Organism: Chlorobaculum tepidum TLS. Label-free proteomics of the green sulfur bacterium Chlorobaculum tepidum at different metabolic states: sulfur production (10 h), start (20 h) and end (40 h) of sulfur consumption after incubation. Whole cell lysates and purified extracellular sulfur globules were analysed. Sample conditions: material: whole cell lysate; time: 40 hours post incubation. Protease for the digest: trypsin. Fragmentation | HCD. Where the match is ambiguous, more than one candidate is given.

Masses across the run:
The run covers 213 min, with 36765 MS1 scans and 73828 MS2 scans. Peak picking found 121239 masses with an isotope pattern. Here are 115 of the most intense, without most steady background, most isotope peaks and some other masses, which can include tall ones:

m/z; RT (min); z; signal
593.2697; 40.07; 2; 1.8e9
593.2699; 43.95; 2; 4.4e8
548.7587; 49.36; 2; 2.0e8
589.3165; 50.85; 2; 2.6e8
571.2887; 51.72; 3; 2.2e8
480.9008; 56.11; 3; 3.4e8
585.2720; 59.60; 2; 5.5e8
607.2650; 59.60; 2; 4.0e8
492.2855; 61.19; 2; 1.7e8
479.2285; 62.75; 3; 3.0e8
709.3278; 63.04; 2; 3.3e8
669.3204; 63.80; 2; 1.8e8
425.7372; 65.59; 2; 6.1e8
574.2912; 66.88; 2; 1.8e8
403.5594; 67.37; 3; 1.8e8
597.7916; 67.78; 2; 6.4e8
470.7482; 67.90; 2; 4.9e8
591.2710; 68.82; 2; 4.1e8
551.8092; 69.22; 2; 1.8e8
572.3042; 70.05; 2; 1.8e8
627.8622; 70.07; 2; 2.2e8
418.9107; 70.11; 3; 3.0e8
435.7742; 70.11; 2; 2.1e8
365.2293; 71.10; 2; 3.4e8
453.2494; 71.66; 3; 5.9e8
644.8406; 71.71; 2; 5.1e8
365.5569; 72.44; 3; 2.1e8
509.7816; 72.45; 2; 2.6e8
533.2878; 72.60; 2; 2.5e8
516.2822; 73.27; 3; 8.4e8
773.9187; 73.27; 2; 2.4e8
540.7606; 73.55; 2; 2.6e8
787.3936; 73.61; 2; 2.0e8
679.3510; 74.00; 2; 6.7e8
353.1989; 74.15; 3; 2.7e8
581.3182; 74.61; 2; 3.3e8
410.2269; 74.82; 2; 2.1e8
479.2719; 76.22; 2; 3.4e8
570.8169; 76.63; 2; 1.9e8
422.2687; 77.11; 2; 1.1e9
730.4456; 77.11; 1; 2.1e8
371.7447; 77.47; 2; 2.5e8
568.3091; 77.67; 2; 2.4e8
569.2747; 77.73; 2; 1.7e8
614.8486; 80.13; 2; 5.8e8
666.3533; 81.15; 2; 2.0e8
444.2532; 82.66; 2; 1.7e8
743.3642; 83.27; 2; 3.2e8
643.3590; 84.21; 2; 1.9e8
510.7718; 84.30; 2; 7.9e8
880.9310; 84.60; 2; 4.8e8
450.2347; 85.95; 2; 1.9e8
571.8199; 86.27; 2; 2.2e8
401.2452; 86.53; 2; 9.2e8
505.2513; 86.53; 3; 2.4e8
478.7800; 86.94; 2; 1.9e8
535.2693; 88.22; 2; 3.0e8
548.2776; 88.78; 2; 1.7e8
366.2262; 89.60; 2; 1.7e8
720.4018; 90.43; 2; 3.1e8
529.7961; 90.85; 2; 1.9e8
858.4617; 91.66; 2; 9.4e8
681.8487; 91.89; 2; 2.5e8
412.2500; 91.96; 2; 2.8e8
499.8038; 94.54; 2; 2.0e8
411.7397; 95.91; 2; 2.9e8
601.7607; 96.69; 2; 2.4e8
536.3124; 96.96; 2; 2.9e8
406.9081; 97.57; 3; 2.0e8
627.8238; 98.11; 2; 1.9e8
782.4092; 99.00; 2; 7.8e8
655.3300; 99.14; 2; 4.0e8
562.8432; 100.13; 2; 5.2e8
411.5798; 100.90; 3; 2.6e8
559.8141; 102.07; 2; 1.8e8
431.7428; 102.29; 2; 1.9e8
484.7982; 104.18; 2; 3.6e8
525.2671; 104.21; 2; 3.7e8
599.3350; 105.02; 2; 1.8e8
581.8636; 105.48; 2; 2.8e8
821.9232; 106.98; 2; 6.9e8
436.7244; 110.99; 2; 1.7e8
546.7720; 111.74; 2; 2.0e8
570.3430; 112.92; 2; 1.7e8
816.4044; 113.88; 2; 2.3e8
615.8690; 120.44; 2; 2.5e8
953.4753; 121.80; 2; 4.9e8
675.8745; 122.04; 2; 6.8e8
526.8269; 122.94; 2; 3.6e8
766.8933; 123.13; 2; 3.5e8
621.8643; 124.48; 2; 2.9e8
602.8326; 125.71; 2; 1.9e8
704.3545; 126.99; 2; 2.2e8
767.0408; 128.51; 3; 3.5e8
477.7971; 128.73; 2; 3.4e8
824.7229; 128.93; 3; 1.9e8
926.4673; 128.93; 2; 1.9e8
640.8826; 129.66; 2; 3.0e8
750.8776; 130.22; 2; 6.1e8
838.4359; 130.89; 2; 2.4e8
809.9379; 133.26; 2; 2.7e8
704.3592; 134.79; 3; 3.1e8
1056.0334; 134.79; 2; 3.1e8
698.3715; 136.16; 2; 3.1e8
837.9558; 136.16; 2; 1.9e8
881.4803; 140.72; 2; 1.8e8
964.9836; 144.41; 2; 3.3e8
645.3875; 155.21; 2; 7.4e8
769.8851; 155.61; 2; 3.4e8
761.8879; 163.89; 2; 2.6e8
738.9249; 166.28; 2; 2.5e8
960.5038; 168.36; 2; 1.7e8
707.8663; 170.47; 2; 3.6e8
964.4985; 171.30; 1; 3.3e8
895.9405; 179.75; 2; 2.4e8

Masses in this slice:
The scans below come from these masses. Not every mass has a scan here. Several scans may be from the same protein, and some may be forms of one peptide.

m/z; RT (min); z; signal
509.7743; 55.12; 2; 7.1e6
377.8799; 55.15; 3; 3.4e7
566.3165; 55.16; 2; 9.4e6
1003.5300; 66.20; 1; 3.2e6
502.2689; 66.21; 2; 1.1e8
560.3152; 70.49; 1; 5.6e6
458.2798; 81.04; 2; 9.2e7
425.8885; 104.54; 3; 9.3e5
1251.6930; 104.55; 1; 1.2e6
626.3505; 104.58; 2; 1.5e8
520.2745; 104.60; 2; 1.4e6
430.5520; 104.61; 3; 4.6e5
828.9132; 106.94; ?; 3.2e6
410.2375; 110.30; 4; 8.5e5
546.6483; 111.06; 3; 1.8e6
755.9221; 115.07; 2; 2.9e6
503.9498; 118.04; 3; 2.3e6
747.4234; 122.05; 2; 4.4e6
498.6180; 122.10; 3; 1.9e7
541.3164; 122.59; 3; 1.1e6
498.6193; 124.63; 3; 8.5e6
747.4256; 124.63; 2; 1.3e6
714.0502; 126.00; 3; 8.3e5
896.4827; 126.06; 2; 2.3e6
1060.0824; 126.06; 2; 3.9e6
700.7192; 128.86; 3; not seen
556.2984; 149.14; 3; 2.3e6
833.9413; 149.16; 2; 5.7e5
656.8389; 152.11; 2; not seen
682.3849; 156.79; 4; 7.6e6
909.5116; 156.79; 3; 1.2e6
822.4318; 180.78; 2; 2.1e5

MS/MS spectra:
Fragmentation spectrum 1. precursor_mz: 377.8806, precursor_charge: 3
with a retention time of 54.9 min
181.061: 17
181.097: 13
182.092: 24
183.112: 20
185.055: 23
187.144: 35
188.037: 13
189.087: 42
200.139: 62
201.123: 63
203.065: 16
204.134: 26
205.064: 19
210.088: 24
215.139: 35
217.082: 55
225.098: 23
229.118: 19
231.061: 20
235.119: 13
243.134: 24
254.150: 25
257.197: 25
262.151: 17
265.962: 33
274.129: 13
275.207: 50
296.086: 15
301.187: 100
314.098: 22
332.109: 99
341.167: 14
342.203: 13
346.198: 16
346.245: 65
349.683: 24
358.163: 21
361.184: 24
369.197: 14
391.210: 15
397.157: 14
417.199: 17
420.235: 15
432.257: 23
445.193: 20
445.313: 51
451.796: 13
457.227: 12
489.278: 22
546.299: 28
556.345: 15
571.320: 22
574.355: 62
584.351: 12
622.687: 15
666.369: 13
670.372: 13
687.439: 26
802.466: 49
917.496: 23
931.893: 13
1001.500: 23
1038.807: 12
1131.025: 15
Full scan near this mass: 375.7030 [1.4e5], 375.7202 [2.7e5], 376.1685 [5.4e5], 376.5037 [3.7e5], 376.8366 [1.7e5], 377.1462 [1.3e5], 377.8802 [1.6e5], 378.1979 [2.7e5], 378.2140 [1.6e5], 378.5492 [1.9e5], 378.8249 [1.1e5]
Likeliest peptide: ITDDIEVAKK 0.99
Peaks accounted for: a2 = 187.144, b2 = 215.139, y2-H2O = 257.197, y2 = 275.207, internal TDD-H2O = 314.098, internal TDD = 332.109, internal IEV = 342.203, y3 = 346.245, internal DIE = 358.163, a4 = 417.199, b4 = 445.193, y4 = 445.313, internal DIEV = 457.227, y5-H2O = 556.345, y5 = 574.355, y6 = 687.439, y7 = 802.466, y8 = 917.496

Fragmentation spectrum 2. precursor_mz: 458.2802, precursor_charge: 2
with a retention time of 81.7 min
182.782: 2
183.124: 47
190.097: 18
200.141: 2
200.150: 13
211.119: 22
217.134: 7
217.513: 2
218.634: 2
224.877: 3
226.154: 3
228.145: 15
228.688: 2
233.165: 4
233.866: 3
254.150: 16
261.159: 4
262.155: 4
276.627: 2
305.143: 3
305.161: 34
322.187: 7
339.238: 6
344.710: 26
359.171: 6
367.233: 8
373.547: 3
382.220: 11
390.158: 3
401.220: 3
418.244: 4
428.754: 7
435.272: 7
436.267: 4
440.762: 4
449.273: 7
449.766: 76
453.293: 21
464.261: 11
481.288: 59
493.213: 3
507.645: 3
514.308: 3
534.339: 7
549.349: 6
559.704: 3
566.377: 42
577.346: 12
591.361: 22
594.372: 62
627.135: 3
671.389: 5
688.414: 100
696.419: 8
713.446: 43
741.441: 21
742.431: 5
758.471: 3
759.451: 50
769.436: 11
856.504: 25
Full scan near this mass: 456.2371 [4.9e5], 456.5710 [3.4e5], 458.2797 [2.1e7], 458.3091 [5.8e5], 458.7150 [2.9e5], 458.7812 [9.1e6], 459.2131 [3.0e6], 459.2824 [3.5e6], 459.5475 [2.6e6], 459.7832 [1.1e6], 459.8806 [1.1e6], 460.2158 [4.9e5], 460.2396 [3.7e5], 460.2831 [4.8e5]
Likeliest peptide: RAPGVIFR 0.99
Peaks accounted for: a2 = 200.150, b2-NH3 = 211.119, b2 = 228.145, internal IF-CO = 233.165, internal PGV = 254.150, internal IF = 261.159, y2-NH3 = 305.161, y2 = 322.187, y6(2+) = 344.710, internal PGVI = 367.233, b4 = 382.220, y3-NH3 = 418.244, y3 = 435.272, parent-H2O(2+) = 449.273, parent-NH3(2+) = 449.766, a5 = 453.293, b5-NH3 = 464.261, b5 = 481.288, y4 = 534.339, a6 = 566.377, b6-NH3 = 577.346, y5 = 591.361, b6 = 594.372, y6-NH3 = 671.389, y6 = 688.414, a7 = 713.446, b7 = 741.441, y7-NH3 = 742.431, y7 = 759.451

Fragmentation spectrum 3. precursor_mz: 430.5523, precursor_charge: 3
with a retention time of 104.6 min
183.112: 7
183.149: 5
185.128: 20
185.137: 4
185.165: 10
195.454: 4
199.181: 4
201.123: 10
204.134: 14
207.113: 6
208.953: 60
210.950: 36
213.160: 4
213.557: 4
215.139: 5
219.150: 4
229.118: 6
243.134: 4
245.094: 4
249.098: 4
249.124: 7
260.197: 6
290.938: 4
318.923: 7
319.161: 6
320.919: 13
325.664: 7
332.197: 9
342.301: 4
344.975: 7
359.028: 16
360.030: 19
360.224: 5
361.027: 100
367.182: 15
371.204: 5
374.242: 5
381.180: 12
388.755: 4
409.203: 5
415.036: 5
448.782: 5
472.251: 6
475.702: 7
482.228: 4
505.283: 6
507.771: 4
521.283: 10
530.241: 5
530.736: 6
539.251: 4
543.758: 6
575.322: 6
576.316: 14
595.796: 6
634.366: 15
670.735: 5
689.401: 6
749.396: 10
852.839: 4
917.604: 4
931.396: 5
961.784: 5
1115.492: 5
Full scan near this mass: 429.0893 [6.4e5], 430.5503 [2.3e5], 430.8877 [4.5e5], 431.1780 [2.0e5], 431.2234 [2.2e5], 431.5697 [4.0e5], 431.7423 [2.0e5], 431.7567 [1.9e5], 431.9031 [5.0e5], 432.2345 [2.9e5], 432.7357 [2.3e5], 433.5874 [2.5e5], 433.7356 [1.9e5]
Likeliest peptide: VINPLGEPIDGK and a calcium ion in place of two protons (+37.947 Da), position not fixed by the fragments 0.40
Peaks accounted for: a2 = 185.165, y2 = 204.134, b2 = 213.160, y3 = 319.161, y9(2+) = 482.228, y10-H2O(2+) = 530.241, y10-NH3(2+) = 530.736, y10(2+) = 539.251, y11(2+) = 595.796

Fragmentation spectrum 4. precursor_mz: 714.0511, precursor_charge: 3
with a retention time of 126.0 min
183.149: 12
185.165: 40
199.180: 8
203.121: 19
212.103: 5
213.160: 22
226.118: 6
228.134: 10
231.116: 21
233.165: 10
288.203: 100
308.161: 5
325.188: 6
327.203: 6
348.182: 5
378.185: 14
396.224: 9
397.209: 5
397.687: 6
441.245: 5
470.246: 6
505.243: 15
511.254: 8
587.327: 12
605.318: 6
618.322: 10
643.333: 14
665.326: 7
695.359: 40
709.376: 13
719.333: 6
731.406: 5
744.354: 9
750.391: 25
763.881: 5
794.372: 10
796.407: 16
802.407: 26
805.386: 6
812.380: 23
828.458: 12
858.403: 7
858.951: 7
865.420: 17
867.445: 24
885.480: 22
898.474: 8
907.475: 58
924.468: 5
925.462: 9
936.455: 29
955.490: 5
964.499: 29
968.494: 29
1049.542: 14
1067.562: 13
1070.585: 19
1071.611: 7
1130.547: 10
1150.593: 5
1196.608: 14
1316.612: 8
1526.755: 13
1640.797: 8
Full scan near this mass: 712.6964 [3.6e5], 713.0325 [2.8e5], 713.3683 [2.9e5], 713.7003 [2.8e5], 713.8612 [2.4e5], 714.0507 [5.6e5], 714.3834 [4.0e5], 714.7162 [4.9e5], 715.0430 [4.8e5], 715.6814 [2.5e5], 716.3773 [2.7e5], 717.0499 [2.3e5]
Likeliest peptide: VINPLGEPIDGKGPINTDIR and a sodium ion in place of a proton (+21.982 Da), position not fixed by the fragments 0.90
Peaks accounted for: a2 = 185.165, internal NP = 212.103, b2 = 213.160, internal IN = 228.134, y2 = 288.203, internal INP = 325.188, b3 = 327.203, internal PLGE = 397.209, y17(3+) = 605.318, y5 = 618.322, y18(3+) = 643.333, y13(2+) = 709.376, y6 = 731.406, y15(2+) = 802.407, y7 = 828.458, y16(2+) = 858.951, y8 = 885.480, y17-H2O(2+) = 898.474, y17(2+) = 907.475, y18-H2O(2+) = 955.490, y18(2+) = 964.499

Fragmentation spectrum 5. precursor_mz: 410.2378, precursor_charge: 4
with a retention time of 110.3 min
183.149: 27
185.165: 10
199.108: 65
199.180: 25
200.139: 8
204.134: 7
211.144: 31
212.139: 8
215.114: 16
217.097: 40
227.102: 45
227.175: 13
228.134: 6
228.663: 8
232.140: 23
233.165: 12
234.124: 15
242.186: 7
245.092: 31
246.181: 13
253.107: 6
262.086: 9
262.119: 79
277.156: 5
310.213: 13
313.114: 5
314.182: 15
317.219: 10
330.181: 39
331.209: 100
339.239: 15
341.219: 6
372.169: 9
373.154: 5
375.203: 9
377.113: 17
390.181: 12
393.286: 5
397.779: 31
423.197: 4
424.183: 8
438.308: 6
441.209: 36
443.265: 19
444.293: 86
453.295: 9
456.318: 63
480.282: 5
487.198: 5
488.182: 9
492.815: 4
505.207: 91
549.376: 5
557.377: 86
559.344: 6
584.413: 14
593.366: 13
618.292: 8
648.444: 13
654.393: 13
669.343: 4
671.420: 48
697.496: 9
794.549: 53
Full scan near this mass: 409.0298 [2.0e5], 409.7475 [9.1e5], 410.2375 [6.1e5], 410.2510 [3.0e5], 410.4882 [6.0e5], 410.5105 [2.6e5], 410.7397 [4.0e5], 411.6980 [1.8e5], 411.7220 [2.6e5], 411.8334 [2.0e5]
Likeliest peptide: KM[Oxidation]NDLPEPLKPLVK 0.99
Peaks accounted for: b2-CH4SO = 212.139, y4(2+) = 228.663, y2 = 246.181, b4(2+) = 253.107, internal PLV = 310.213, internal PLK = 339.239, b3-H2O = 372.169, b3-NH3 = 373.154, internal M[Oxidation]ND = 377.113, b3 = 390.181, y7(2+) = 397.779, y4-H2O = 438.308, b4-CH4SO = 441.209, y8-H2O(2+) = 453.295, y4 = 456.318, b4-H2O = 487.198, b4-NH3 = 488.182, b4 = 505.207, internal PLKPL = 549.376, y5 = 584.413, b5 = 618.292, internal PLKPLV = 648.444, y6 = 697.496, y7 = 794.549
Probably mixed in: FNLLVGR/2 at m/z 409.75, with y2 = 232.140, b2 = 262.119, y3 = 331.209, b3 = 375.203, y4 = 444.293, y5 = 557.377, y6 = 671.420

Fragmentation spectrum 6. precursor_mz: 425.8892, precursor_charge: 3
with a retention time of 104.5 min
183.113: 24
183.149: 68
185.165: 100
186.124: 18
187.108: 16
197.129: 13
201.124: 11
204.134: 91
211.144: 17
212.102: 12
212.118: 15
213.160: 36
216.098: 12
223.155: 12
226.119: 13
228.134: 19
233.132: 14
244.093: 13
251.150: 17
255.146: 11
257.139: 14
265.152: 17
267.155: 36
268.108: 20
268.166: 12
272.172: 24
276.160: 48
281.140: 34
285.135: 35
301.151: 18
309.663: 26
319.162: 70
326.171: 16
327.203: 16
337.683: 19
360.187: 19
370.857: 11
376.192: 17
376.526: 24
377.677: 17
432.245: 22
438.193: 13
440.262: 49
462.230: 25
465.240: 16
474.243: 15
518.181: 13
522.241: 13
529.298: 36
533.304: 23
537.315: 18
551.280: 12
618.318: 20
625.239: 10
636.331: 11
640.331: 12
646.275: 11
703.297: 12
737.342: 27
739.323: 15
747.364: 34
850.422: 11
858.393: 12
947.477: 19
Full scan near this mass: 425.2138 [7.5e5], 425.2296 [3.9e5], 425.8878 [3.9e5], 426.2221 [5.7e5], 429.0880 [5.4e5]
Likeliest peptide: VINPLGEPIDGK with an aluminium ion in place of three protons (+23.958 Da) (unlocalised) 0.90
Peaks accounted for: a2 = 185.165, y2-H2O = 186.124, y2-NH3 = 187.108, y2 = 204.134, b2 = 213.160, y5(2+) = 265.152, internal PLG = 268.166, y3-H2O = 301.151, y3 = 319.162, internal PID = 326.171, b3 = 327.203, y4 = 432.245, y5 = 529.298, y7 = 739.323, b7 = 747.364

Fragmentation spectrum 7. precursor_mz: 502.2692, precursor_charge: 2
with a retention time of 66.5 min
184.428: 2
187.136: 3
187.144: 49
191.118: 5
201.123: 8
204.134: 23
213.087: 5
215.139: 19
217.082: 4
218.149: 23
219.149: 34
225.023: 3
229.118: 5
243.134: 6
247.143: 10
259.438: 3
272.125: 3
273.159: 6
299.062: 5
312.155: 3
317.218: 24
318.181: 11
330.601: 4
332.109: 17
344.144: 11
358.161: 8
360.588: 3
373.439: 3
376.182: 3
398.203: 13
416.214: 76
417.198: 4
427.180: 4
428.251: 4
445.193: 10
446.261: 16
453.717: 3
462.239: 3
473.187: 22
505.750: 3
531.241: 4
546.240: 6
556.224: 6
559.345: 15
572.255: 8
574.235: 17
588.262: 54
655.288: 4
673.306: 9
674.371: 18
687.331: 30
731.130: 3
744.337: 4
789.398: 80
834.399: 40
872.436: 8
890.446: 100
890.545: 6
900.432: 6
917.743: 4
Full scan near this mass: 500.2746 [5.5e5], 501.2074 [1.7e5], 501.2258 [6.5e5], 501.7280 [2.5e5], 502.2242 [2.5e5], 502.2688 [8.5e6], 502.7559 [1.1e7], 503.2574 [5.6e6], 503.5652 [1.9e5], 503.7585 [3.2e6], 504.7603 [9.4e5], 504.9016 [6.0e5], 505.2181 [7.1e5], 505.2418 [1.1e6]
Relative to scan 1, the neutral mass is about 128.10 Da lighter. The peaks in common include scan 1's b2 and b4. Shifted by that mass: scan 1's y3 to 218.149 (y2 here), y4 to 317.218 (y3 here), y5 to 446.261 (y4 here), y6 to 559.345 (y5 here), y7 to 674.371 (y6 here).
Likeliest peptide: ITDDIEVAK 0.99
Peaks accounted for: a2 = 187.144, y2-NH3 = 201.123, b2 = 215.139, internal TD = 217.082, y2 = 218.149, internal DI = 229.118, internal IE = 243.134, b3-H2O = 312.155, y3 = 317.218, internal TDD = 332.109, internal DDI = 344.144, internal DIE = 358.161, a4 = 417.198, b4-H2O = 427.180, y4-H2O = 428.251, b4 = 445.193, y4 = 446.261, internal DDIE = 473.187, y5 = 559.345, y6 = 674.371, y7 = 789.398, y8-H2O = 872.436, y8 = 890.446

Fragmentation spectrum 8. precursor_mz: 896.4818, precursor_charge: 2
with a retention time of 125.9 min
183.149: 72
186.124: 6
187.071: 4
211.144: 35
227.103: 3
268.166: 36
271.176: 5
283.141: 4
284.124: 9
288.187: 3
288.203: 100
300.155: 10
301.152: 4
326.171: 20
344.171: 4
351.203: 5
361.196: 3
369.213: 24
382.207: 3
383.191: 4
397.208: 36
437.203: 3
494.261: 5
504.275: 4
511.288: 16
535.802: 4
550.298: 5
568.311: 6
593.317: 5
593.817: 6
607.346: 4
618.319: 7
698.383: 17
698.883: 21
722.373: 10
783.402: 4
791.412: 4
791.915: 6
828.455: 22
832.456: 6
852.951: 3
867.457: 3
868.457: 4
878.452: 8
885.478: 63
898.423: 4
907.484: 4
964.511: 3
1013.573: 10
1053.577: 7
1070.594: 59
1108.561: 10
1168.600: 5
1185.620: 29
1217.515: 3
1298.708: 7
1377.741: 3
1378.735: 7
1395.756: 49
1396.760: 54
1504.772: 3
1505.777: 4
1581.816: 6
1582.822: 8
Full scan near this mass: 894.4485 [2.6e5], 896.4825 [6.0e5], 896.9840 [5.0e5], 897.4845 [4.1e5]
Compared with scan 4, this peptide measures about 348.18 Da lighter. Recurring here: that scan's y2, y5, y7 and y8.
Likeliest peptide: PLGEPIDGKGPINTDIR 0.99
Peaks accounted for: a2 = 183.149, internal GK = 186.124, internal GE = 187.071, b2 = 211.144, internal EP = 227.103, b3 = 268.166, y2-NH3 = 271.176, internal GEP = 284.124, y2 = 288.203, internal LGE = 300.155, internal DGK = 301.152, internal PID = 326.171, a4 = 369.213, internal GPIN = 382.207, internal PIDG = 383.191, b4 = 397.208, b5 = 494.261, y4 = 504.275, internal PIDGK = 511.288, y10(2+) = 535.802, internal PIDGKG = 568.311, y11(2+) = 593.317, y11(2+) iso1 = 593.817, b6 = 607.346, y5 = 618.319, y13(2+) = 698.383, y13(2+) iso1 = 698.883, b7 = 722.373, y15(2+) = 791.412, y15(2+) iso1 = 791.915, y7 = 828.455, y8-NH3 = 868.457, y8 = 885.478, b9 = 907.484, b10 = 964.511, y9 = 1013.573, y10-NH3 = 1053.577, y10 = 1070.594, y11-NH3 = 1168.600, y11 = 1185.620, y12 = 1298.708, y13-H2O = 1377.741, y13-NH3 = 1378.735, y13 = 1395.756, y13 iso1 = 1396.760, b15 = 1504.772, b15 iso1 = 1505.777, y15 = 1581.816, y15 iso1 = 1582.822

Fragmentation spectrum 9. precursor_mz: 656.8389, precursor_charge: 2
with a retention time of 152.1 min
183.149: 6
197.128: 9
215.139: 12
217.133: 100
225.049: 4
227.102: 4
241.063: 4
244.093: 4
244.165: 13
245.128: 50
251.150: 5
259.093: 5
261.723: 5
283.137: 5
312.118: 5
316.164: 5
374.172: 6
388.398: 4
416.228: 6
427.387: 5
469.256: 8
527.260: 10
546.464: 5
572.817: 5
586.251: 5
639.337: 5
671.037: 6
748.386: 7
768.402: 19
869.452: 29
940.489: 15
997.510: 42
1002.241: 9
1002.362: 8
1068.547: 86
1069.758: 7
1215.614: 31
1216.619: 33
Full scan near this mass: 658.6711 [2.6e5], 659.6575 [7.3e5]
Likeliest peptide: PFAGATIGEFFR 0.99
Peaks accounted for: internal TI-H2O = 197.128, internal TI = 215.139, a2 = 217.133, b2 = 245.128, b3 = 316.164, y3 = 469.256, b6-H2O = 527.260, y6 = 768.402, y7 = 869.452, y8 = 940.489, y9 = 997.510, y10 = 1068.547, y11 = 1215.614, y11 iso1 = 1216.619

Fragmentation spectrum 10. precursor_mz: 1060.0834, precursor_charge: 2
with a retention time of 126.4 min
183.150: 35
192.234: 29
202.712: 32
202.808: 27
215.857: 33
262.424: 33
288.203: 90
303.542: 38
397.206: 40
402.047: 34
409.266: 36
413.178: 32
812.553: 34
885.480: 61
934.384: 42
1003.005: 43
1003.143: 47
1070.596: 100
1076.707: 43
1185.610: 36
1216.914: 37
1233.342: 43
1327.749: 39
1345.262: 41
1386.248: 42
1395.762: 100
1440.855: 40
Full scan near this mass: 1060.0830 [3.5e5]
Likeliest peptide: VINPLGEPIDGKGPINTDIR selected as M+1 0.90
Peaks accounted for: y2 = 288.203, internal PLGE = 397.206, y8 = 885.480, y10 = 1070.596, y13 = 1395.762

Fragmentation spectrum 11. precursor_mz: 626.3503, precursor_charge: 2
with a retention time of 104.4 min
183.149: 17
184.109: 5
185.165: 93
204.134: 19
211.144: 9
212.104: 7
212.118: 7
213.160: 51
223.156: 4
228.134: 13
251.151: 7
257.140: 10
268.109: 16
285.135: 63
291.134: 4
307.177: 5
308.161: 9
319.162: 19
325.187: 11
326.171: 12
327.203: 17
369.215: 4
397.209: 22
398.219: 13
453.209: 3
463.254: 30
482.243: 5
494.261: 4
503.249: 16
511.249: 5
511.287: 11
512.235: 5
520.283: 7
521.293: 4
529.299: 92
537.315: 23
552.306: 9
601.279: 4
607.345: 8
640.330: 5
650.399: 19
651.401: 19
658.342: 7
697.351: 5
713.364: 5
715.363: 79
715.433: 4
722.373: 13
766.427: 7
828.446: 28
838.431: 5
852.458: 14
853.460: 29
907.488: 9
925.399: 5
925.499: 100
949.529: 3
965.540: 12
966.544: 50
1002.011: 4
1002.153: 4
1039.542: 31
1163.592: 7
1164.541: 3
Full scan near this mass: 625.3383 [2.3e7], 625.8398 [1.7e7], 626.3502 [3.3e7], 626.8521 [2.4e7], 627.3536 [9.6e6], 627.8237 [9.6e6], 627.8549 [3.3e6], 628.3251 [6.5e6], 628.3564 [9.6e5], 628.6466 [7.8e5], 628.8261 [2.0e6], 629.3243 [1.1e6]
Against scan 6, the neutral mass is about 23.96 Da lighter. The peaks in common include scan 6's b2, b3, y2, y3 and y5. Shifted by that mass: that scan's y7 to 715.363.
Likeliest peptide: VINPLGEPIDGK 0.99
Peaks accounted for: internal PL-CO = 183.149, internal NP-CO = 184.109, a2 = 185.165, y2 = 204.134, internal PL = 211.144, internal NP = 212.104, b2 = 213.160, internal IN = 228.134, y3 = 319.162, internal INP = 325.187, internal PID = 326.171, b3 = 327.203, internal PLGE = 397.209, y9(2+) = 463.254, internal PLGEP = 494.261, y5-H2O = 511.287, y5 = 529.299, internal PLGEPI = 607.345, y6-H2O = 640.330, y6 = 658.342, y7-H2O = 697.351, y7 = 715.363, y8 = 828.446, y9-H2O = 907.488, y9 = 925.499, y10 = 1039.542

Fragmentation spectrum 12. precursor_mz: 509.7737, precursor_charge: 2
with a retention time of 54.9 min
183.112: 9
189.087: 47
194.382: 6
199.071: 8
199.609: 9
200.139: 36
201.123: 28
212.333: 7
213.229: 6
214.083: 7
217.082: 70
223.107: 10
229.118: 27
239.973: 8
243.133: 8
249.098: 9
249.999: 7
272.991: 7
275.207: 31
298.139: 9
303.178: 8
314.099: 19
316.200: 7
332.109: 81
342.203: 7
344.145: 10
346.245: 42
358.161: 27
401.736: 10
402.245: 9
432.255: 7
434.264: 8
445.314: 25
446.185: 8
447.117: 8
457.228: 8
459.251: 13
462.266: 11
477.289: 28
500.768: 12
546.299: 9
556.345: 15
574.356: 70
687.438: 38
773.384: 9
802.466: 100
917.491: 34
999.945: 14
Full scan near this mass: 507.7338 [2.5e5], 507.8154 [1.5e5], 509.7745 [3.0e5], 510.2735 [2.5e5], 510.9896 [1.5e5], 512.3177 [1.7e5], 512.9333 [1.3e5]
Relative to scan 1, the neutral mass is about 113.09 Da lighter. The two peak together, so the shorter may have broken off the longer in the ion source. Shared peaks include that scan's y2, y3, y4, y5, y6, y7 and y8. Moved by the same mass: that scan's b4 to 332.109 (b3 here).
Likeliest peptide: TDDIEVAKK 0.99
Peaks accounted for: a2 = 189.087, b2-H2O = 199.071, internal AK = 200.139, internal DI-CO = 201.123, b2 = 217.082, internal DI = 229.118, internal IE = 243.133, y2 = 275.207, b3-H2O = 314.099, b3 = 332.109, internal IEV = 342.203, internal DDI = 344.145, y3 = 346.245, internal DIE = 358.161, y7(2+) = 401.736, y4 = 445.314, internal DIEV = 457.228, y8(2+) = 459.251, parent-H2O(2+) = 500.768, y5-H2O = 556.345, y5 = 574.356, y6 = 687.438, y7 = 802.466, y8 = 917.491

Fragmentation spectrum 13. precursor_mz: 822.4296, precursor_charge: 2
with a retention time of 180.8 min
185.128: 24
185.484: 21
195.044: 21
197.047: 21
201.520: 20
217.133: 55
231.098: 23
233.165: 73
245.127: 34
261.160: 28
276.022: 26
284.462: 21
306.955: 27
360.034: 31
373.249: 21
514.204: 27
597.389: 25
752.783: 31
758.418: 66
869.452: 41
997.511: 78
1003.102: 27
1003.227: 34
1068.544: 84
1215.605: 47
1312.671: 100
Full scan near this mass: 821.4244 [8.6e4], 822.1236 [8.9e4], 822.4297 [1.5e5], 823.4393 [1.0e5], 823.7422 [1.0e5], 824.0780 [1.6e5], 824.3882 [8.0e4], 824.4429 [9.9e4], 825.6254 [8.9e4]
Compared with scan 9, this peptide measures about 331.18 Da heavier. Recurring here: that scan's y7, y9, y10 and y11.
Likeliest peptide: FIAPFAGATIGEFFR 0.90
Peaks accounted for: internal IA = 185.128, internal PF-CO = 217.133, a2 = 233.165, internal PF = 245.127, b2 = 261.160, y7 = 869.452, y9 = 997.511, y10 = 1068.544, y11 = 1215.605, y12 = 1312.671

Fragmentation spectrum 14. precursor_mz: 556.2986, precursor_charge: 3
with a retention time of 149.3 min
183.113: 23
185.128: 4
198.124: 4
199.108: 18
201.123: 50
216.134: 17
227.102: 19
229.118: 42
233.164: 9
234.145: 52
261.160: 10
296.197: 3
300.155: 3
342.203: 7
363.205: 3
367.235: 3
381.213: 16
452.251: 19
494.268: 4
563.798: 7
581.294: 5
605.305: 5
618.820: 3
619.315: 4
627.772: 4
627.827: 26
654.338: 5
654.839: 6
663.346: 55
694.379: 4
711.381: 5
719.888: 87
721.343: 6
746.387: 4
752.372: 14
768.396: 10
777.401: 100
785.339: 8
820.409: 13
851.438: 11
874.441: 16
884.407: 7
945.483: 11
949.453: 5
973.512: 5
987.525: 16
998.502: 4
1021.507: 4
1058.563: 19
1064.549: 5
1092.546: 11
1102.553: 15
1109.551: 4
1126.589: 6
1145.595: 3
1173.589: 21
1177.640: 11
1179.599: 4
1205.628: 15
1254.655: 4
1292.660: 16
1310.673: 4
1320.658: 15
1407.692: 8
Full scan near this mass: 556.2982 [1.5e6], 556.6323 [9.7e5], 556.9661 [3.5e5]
Likeliest peptide: LDLAQFRELEAFSK 0.99
Peaks accounted for: internal LA = 185.128, a2 = 201.123, y2-H2O = 216.134, b2 = 229.118, y2 = 234.145, internal DLA = 300.155, b3 = 342.203, y3-H2O = 363.205, y3 = 381.213, y4 = 452.251, y9(2+) = 563.798, y5 = 581.294, y10-H2O(2+) = 618.820, y10-NH3(2+) = 619.315, y10(2+) = 627.827, y11-H2O(2+) = 654.338, y11-NH3(2+) = 654.839, y11(2+) = 663.346, y6 = 694.379, y12-NH3(2+) = 711.381, y12(2+) = 719.888, b13-NH3(2+) = 752.372, y13-H2O(2+) = 768.396, y13(2+) = 777.401, b8 = 973.512, y9 = 1126.589, y10 = 1254.655

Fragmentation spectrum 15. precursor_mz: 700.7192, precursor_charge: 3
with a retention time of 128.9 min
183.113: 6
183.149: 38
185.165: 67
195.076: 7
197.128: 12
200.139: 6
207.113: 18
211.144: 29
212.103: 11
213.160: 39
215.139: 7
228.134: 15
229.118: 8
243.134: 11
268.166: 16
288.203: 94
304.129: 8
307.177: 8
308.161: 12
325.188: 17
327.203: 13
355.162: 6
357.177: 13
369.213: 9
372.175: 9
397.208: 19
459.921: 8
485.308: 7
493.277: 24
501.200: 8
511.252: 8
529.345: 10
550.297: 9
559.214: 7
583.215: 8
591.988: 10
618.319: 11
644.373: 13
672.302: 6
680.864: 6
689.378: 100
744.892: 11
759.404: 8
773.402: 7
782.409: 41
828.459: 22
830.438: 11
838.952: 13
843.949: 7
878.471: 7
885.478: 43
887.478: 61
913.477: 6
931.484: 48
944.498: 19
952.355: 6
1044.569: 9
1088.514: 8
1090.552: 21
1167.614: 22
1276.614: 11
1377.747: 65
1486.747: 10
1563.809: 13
Compared with scan 4, this peptide measures about 40.00 Da lighter. Recurring here: scan 4's b2, b3, y2, y5, y7 and y8. Shifted by that mass, divided by the ion's charge: scan 4's y13(2+) to 689.378, y15(2+) to 782.409, y16(2+) to 838.952, y17(2+) to 887.478, y17(3+) to 591.988.
Likeliest peptide: VINPLGEPID[Dehydrated]GKGPINTDIR 0.90
Peaks accounted for: internal PL-CO = 183.149, a2 = 185.165, internal IN-CO = 200.139, internal PL = 211.144, internal NP = 212.103, b2 = 213.160, internal IN = 228.134, internal DI = 229.118, internal PLG = 268.166, y2 = 288.203, internal PID[Dehydrated] = 308.161, internal INP = 325.188, b3 = 327.203, internal PLGE = 397.208, internal PID[Dehydrated]GK = 493.277, internal PID[Dehydrated]GKG = 550.297, y17(3+) = 591.988, y5 = 618.319, y13-NH3(2+) = 680.864, y13(2+) = 689.378, y14-H2O(2+) = 744.892, y15-H2O(2+) = 773.402, y15(2+) = 782.409, y7 = 828.459, y16-NH3(2+) = 830.438, y16(2+) = 838.952, y17-H2O(2+) = 878.471, y8 = 885.478, y17(2+) = 887.478, y18(2+) = 944.498, y11 = 1167.614, y13 = 1377.747, y15 = 1563.809

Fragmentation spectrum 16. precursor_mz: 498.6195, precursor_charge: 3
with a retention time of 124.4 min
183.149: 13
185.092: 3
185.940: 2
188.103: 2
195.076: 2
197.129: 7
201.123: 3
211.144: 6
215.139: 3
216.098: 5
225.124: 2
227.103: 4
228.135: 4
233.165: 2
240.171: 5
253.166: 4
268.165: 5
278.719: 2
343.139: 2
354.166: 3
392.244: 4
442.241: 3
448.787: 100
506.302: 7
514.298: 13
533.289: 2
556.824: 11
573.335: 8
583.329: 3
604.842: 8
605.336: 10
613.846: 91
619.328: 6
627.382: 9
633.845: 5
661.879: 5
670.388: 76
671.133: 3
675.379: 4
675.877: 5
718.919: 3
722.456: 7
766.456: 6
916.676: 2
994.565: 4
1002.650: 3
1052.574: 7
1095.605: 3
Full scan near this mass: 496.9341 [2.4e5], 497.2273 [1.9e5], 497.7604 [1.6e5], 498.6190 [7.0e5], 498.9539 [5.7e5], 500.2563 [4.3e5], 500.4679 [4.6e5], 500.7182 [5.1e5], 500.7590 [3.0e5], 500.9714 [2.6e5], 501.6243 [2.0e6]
Likeliest peptide: GPINTDIRLPLER 0.99
Peaks accounted for: internal PI-CO = 183.149, internal NT-CO = 188.103, internal PI = 211.144, internal NT = 216.098, internal IN = 228.135, a3 = 240.171, b3 = 268.165, y6(2+) = 392.244, y7(2+) = 448.787, y8(2+) = 506.302, y4 = 514.298, y9(2+) = 556.824, y10-H2O(2+) = 604.842, y10-NH3(2+) = 605.336, y10(2+) = 613.846, y5 = 627.382, y11-NH3(2+) = 661.879, y11(2+) = 670.388, y12(2+) = 718.919, y6-NH3 = 766.456, y8-NH3 = 994.565, y9-NH3 = 1095.605

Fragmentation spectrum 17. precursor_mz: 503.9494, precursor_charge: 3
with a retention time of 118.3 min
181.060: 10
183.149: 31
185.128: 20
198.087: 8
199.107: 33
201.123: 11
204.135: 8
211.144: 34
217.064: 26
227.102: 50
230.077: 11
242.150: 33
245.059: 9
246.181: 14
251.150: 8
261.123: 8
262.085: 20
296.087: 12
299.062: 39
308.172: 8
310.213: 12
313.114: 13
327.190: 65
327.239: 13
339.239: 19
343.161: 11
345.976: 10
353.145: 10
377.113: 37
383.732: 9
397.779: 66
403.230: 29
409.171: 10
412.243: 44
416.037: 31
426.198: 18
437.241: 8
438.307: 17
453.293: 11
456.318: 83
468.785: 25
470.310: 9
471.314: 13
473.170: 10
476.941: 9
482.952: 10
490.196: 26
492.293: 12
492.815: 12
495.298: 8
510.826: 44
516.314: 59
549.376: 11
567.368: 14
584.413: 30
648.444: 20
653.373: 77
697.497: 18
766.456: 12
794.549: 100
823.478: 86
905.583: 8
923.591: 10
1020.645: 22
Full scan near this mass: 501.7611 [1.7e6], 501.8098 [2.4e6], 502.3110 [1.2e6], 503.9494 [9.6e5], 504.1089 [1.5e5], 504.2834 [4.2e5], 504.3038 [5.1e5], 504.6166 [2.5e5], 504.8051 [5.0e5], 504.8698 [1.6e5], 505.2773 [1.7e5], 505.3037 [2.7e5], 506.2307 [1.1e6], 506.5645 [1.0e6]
Relative to scan 5, the neutral mass is about 128.10 Da lighter. The peaks in common include that scan's y2, y4, y5, y6, y7 and y7(2+). Shifted by that mass: that scan's b3 to 262.085 (b2 here), b4 to 377.113 (b3 here), b5 to 490.196 (b4 here).
Likeliest peptide: M[Oxidation]NDLPEPLKPLVK 0.99
Peaks accounted for: b2-CH4SO = 198.087, b2-NH3 = 245.059, y2 = 246.181, b2 = 262.085, internal PLV = 310.213, b3-CH4SO = 313.114, internal PLK = 339.239, internal NDL = 343.161, b3 = 377.113, y7(2+) = 397.779, b4-CH4SO = 426.198, internal LPEP = 437.241, y4-H2O = 438.307, y8-H2O(2+) = 453.293, y4 = 456.318, b4-NH3 = 473.170, b4 = 490.196, y9(2+) = 510.826, internal PLKPL = 549.376, y10(2+) = 567.368, y5 = 584.413, internal PLKPLV = 648.444, y6 = 697.497, y7 = 794.549, y8-H2O = 905.583, y8 = 923.591, y9 = 1020.645

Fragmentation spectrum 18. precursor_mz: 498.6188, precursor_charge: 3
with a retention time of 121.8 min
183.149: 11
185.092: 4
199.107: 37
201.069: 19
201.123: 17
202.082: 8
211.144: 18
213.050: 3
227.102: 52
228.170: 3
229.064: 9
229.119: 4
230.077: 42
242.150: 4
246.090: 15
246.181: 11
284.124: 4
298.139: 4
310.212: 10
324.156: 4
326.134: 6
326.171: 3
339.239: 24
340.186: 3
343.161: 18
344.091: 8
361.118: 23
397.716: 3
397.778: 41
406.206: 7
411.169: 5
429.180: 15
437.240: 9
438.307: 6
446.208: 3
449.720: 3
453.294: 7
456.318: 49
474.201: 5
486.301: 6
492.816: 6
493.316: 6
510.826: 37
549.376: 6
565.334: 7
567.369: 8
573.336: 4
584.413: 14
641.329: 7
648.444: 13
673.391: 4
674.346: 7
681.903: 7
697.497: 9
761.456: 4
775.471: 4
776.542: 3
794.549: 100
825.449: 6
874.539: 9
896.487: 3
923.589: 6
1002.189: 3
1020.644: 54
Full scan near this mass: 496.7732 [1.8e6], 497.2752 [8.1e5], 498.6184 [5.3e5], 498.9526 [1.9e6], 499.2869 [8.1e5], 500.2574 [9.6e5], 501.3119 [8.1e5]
Compared with scan 17, the neutral mass is about 15.99 Da lighter. The peaks in common include scan 17's y5, y6, y7, y7(2+), y8, y9, y9(2+) and y10(2+). Moved by the same mass: scan 17's b2 to 246.090, b3 to 361.118, b4 to 474.201.
Likeliest peptide: MNDLPEPLKPLVK 0.99
Peaks accounted for: internal LP-CO = 183.149, internal PE-CO = 199.107, internal DL-CO = 201.123, internal ND-CO = 202.082, internal LP = 211.144, internal PE = 227.102, y2-H2O = 228.170, b2-NH3 = 229.064, internal DL = 229.119, internal ND = 230.077, b2 = 246.090, y2 = 246.181, internal PLV = 310.212, internal PEP = 324.156, internal DLP = 326.171, internal PLK = 339.239, internal LPE = 340.186, internal NDL = 343.161, b3-NH3 = 344.091, b3 = 361.118, y7(2+) = 397.778, internal LPEP = 437.240, y4-H2O = 438.307, a4 = 446.208, y8-H2O(2+) = 453.294, y4 = 456.318, b4 = 474.201, y9(2+) = 510.826, internal PLKPL = 549.376, internal PEPLK = 565.334, y10(2+) = 567.369, y5 = 584.413, internal PLKPLV = 648.444, y12-NH3(2+) = 673.391, y12(2+) = 681.903, y6 = 697.497, y7 = 794.549, y8 = 923.589, y9 = 1020.644

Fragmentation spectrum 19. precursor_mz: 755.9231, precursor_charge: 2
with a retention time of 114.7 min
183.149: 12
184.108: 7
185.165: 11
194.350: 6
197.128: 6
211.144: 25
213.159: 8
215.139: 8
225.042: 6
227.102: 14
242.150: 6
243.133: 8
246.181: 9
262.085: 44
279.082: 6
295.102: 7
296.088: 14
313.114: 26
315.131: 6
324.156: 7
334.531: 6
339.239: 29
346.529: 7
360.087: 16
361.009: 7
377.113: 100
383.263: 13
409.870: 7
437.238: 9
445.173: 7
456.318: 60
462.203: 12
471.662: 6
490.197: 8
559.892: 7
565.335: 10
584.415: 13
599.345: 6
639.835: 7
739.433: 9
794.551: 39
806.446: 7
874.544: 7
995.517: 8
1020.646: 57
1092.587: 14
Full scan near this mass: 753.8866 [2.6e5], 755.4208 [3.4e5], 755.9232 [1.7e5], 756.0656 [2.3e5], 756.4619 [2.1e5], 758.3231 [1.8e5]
Likeliest peptide: M[Oxidation]NDLPEPLKPLVK selected as M+1 0.99
Peaks accounted for: internal LP-CO = 183.149, internal LV-CO = 185.165, internal LP = 211.144, internal LV = 213.159, internal PE = 227.102, y2 = 246.181, b2 = 262.085, b3-CH4SO = 313.114, internal PEP = 324.156, internal PLK = 339.239, b3-NH3 = 360.087, b3 = 377.113, internal LPEP = 437.238, y4 = 456.318, a4 = 462.203, b4 = 490.197, internal PEPLK = 565.335, y5 = 584.415, y7 = 794.551, y9 = 1020.646

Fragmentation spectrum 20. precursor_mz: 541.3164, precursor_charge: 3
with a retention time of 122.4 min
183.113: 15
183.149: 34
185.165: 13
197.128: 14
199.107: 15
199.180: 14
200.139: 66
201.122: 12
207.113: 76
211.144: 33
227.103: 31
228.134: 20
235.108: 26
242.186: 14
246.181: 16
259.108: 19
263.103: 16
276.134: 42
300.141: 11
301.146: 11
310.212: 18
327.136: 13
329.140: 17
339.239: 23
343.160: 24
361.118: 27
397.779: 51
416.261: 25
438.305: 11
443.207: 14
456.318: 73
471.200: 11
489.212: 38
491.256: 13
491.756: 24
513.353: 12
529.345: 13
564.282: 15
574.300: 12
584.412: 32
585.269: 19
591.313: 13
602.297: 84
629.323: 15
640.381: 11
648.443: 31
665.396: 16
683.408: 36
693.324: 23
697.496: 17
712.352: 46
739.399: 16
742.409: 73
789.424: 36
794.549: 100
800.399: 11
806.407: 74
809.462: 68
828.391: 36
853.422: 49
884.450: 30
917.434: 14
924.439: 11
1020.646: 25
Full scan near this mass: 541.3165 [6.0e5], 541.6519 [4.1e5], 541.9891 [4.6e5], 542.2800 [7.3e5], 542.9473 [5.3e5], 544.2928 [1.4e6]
Relative to scan 5, the neutral mass is about 15.99 Da lighter. Shared peaks include that scan's y2, y4, y5, y6, y7 and y7(2+). Shifted by that mass: scan 5's b4 to 489.212, b5 to 602.297.
Likeliest peptide: KMNDLPEPLKPLVK 0.99
Peaks accounted for: y2 = 246.181, internal PLV = 310.212, internal PLK = 339.239, internal NDL = 343.160, internal MND = 361.118, y7(2+) = 397.779, y4-H2O = 438.305, y4 = 456.318, b4-H2O = 471.200, b4 = 489.212, a5 = 574.300, y5 = 584.412, b5-NH3 = 585.269, b5 = 602.297, internal PLKPLV = 648.443, y6 = 697.496, y7 = 794.549, a7 = 800.399, b7 = 828.391, y9 = 1020.646

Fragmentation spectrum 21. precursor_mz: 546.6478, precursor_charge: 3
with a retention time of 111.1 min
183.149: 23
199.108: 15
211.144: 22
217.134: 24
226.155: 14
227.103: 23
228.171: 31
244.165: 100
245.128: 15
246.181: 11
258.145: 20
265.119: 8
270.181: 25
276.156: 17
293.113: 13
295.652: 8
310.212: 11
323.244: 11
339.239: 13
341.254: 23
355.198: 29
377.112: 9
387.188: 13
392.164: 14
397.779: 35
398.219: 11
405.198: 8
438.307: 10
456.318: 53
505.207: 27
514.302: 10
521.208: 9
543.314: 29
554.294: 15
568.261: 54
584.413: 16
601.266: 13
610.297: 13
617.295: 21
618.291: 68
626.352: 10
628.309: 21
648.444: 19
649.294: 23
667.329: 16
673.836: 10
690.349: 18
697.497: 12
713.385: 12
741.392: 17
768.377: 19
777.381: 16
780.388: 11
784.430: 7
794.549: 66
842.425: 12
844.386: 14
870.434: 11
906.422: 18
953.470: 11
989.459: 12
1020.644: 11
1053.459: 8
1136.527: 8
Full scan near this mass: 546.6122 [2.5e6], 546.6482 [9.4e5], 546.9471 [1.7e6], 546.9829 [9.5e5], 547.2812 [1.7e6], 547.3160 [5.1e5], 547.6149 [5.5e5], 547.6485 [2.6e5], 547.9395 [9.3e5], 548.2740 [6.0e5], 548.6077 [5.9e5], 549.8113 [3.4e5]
Same neutral mass as scan 5, at another charge. Recurring here: that scan's b4, b5, y2, y4, y5, y6, y7 and y7(2+).
Likeliest peptide: KM[Oxidation]NDLPEPLKPLVK 0.99
Peaks accounted for: y2 = 246.181, internal PLV = 310.212, internal PLK = 339.239, internal M[Oxidation]ND = 377.112, y7(2+) = 397.779, y4 = 456.318, b4 = 505.207, b5-CH4SO = 554.294, y5 = 584.413, b5-NH3 = 601.266, b5 = 618.291, internal PLKPLV = 648.444, y6 = 697.497, b7-CH4SO = 780.388, y7 = 794.549, b7 = 844.386, y9 = 1020.644
Probably mixed in: VKLPFM[Oxidation]ESM[Oxidation]GLEPK/3 at m/z 546.61, with b2 = 228.171, y2 = 244.165, b3 = 341.254, b4 = 438.307, y5 = 543.314, y6 = 690.349, y7 = 777.381, y8 = 906.422, y9 = 1053.459

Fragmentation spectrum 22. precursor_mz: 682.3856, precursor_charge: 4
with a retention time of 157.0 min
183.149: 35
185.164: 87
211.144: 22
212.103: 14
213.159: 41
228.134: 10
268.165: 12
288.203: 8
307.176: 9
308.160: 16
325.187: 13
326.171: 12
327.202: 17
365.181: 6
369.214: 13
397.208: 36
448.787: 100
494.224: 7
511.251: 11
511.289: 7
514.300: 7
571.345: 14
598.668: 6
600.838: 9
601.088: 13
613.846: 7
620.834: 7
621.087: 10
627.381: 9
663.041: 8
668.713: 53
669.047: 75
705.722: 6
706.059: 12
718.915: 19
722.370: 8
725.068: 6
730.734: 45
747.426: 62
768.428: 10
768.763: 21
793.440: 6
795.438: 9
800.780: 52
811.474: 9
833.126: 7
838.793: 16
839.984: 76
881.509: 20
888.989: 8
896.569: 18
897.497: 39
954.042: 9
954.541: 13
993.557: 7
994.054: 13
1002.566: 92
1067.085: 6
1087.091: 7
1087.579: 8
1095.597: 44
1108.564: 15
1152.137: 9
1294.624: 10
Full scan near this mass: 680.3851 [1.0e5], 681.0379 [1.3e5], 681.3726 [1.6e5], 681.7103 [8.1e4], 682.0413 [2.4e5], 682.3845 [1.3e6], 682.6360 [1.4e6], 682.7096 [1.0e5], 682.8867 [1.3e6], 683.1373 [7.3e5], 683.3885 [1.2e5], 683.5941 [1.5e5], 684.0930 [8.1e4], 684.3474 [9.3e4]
Against scan 16, the neutral mass is about 1232.68 Da heavier. Shared peaks include that scan's y4, y5, y7(2+), y10(2+) and y12(2+).
Likeliest peptide: VINPLGEPIDGKGPINTDIRLPLER 0.99
Peaks accounted for: internal PL-CO = 183.149, a2 = 185.164, internal PL = 211.144, internal NP = 212.103, b2 = 213.159, internal IN = 228.134, internal PLG = 268.165, internal INP = 325.187, internal PID = 326.171, b3 = 327.202, internal PLGE = 397.208, y7(2+) = 448.787, internal PIDGK = 511.289, y4 = 514.300, y16(3+) = 598.668, y22(4+) = 600.838, y22(4+) iso1 = 601.088, y10(2+) = 613.846, y5 = 627.381, y18(3+) = 668.713, y18(3+) iso1 = 669.047, y12(2+) = 718.915, y20(3+) = 730.734, y13(2+) = 747.426, y21(3+) = 768.428, y21(3+) iso1 = 768.763, y22(3+) = 800.780, y14(2+) = 811.474, y23(3+) = 838.793, y15(2+) = 839.984, y16-NH3(2+) = 888.989, y7 = 896.569, y16(2+) = 897.497, y17(2+) = 954.042, y17(2+) iso1 = 954.541, y18-H2O(2+) = 993.557, y18-NH3(2+) = 994.054, y18(2+) = 1002.566, y19(2+) = 1067.085, y20-NH3(2+) = 1087.091, b11-H2O = 1087.579, y20(2+) = 1095.597, y21(2+) = 1152.137

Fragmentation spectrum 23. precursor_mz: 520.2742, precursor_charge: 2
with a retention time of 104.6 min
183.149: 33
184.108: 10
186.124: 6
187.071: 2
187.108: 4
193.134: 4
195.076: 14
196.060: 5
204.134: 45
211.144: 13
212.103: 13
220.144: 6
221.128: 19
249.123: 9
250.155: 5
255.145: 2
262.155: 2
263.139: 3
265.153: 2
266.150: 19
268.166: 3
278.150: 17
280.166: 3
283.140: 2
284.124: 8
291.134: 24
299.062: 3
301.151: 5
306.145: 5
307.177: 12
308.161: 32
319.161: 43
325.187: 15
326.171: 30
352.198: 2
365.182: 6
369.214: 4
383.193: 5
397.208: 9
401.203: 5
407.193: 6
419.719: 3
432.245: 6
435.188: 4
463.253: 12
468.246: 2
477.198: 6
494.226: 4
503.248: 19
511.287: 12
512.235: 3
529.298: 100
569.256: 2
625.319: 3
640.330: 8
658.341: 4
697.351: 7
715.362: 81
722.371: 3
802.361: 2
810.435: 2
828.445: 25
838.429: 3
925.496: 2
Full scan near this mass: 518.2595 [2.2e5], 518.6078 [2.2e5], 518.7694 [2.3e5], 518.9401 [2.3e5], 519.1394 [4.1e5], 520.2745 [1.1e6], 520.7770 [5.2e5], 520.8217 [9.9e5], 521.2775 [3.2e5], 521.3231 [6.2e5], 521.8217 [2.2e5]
Against scan 11, this peptide measures about 212.15 Da lighter. The two peak together, so the shorter may have broken off the longer in the ion source. Recurring here: scan 11's y2, y3, y5, y6, y7, y8, y9 and y9(2+).
Likeliest peptide: NPLGEPIDGK 0.99
Peaks accounted for: internal PL-CO = 183.149, a2 = 184.108, y2-H2O = 186.124, internal GE = 187.071, y2-NH3 = 187.108, b2-NH3 = 195.076, y2 = 204.134, internal PL = 211.144, b2 = 212.103, y5(2+) = 265.153, internal PLG = 268.166, internal GEP = 284.124, y3-H2O = 301.151, b3-H2O = 307.177, b3-NH3 = 308.161, y3 = 319.161, b3 = 325.187, internal PID = 326.171, b4-NH3 = 365.182, internal PIDG = 383.193, internal PLGE = 397.208, y4 = 432.245, y9(2+) = 463.253, b5-NH3 = 494.226, y5-H2O = 511.287, y5 = 529.298, y6-H2O = 640.330, y6 = 658.341, y7-H2O = 697.351, y7 = 715.362, y8-H2O = 810.435, y8 = 828.445, y9 = 925.496

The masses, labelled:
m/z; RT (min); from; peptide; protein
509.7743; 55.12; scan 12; TDDIEVAKK; atpA
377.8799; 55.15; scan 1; ITDDIEVAKK; atpA
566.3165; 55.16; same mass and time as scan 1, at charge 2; ITDDIEVAKK; atpA
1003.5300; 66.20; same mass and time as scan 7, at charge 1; ITDDIEVAK; atpA
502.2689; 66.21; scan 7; ITDDIEVAK; atpA
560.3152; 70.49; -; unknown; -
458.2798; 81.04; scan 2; RAPGVIFR; atpA
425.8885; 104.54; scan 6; VINPLGEPIDGK with an aluminium ion in place of three protons (+23.958 Da); the site is not settled; atpA
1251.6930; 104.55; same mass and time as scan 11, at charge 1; VINPLGEPIDGK; atpA
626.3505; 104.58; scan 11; VINPLGEPIDGK; atpA
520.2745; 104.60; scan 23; NPLGEPIDGK; atpA
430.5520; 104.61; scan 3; VINPLGEPIDGK with a calcium ion in place of two protons (+37.947 Da); the site is not settled (only a guess); atpA, if the peptide is right
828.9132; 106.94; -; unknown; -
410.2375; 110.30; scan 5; KM[Oxidation]NDLPEPLKPLVK; atpA
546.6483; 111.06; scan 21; KM[Oxidation]NDLPEPLKPLVK; atpA
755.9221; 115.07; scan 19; M[Oxidation]NDLPEPLKPLVK selected as M+1; atpA
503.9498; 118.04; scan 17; M[Oxidation]NDLPEPLKPLVK; atpA
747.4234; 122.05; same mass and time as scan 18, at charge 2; MNDLPEPLKPLVK; atpA
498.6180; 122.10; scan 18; MNDLPEPLKPLVK; atpA
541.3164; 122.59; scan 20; KMNDLPEPLKPLVK; atpA
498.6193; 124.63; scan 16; GPINTDIRLPLER; atpA
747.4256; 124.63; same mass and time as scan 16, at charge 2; GPINTDIRLPLER; atpA
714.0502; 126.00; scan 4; VINPLGEPIDGKGPINTDIR, carrying a sodium ion in place of a proton (+21.982 Da) at an undetermined site; atpA
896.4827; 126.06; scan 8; PLGEPIDGKGPINTDIR; atpA
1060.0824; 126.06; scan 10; VINPLGEPIDGKGPINTDIR selected as M+1; atpA
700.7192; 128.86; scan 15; VINPLGEPID[Dehydrated]GKGPINTDIR; atpA
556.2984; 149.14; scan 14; LDLAQFRELEAFSK; atpA
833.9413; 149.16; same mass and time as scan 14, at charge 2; LDLAQFRELEAFSK; atpA
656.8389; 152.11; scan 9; PFAGATIGEFFR; atpA
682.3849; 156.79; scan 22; VINPLGEPIDGKGPINTDIRLPLER; atpA
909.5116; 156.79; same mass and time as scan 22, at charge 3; VINPLGEPIDGKGPINTDIRLPLER; atpA
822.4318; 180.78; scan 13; FIAPFAGATIGEFFR; atpA

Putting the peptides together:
- Scans 1, 2, 4, 5, 6, 7, 8, 9, 10, 11, 12, 13, 14, 15, 16, 17, 18, 19, 20, 21, 22 and 23: 15 peptides of ATP synthase subunit alpha (atpA, Q8KAW8). These scans cover residues 109-141, 238-252, 306-328 and 404-417 of its 526 residues. Scan 3 may belong here too.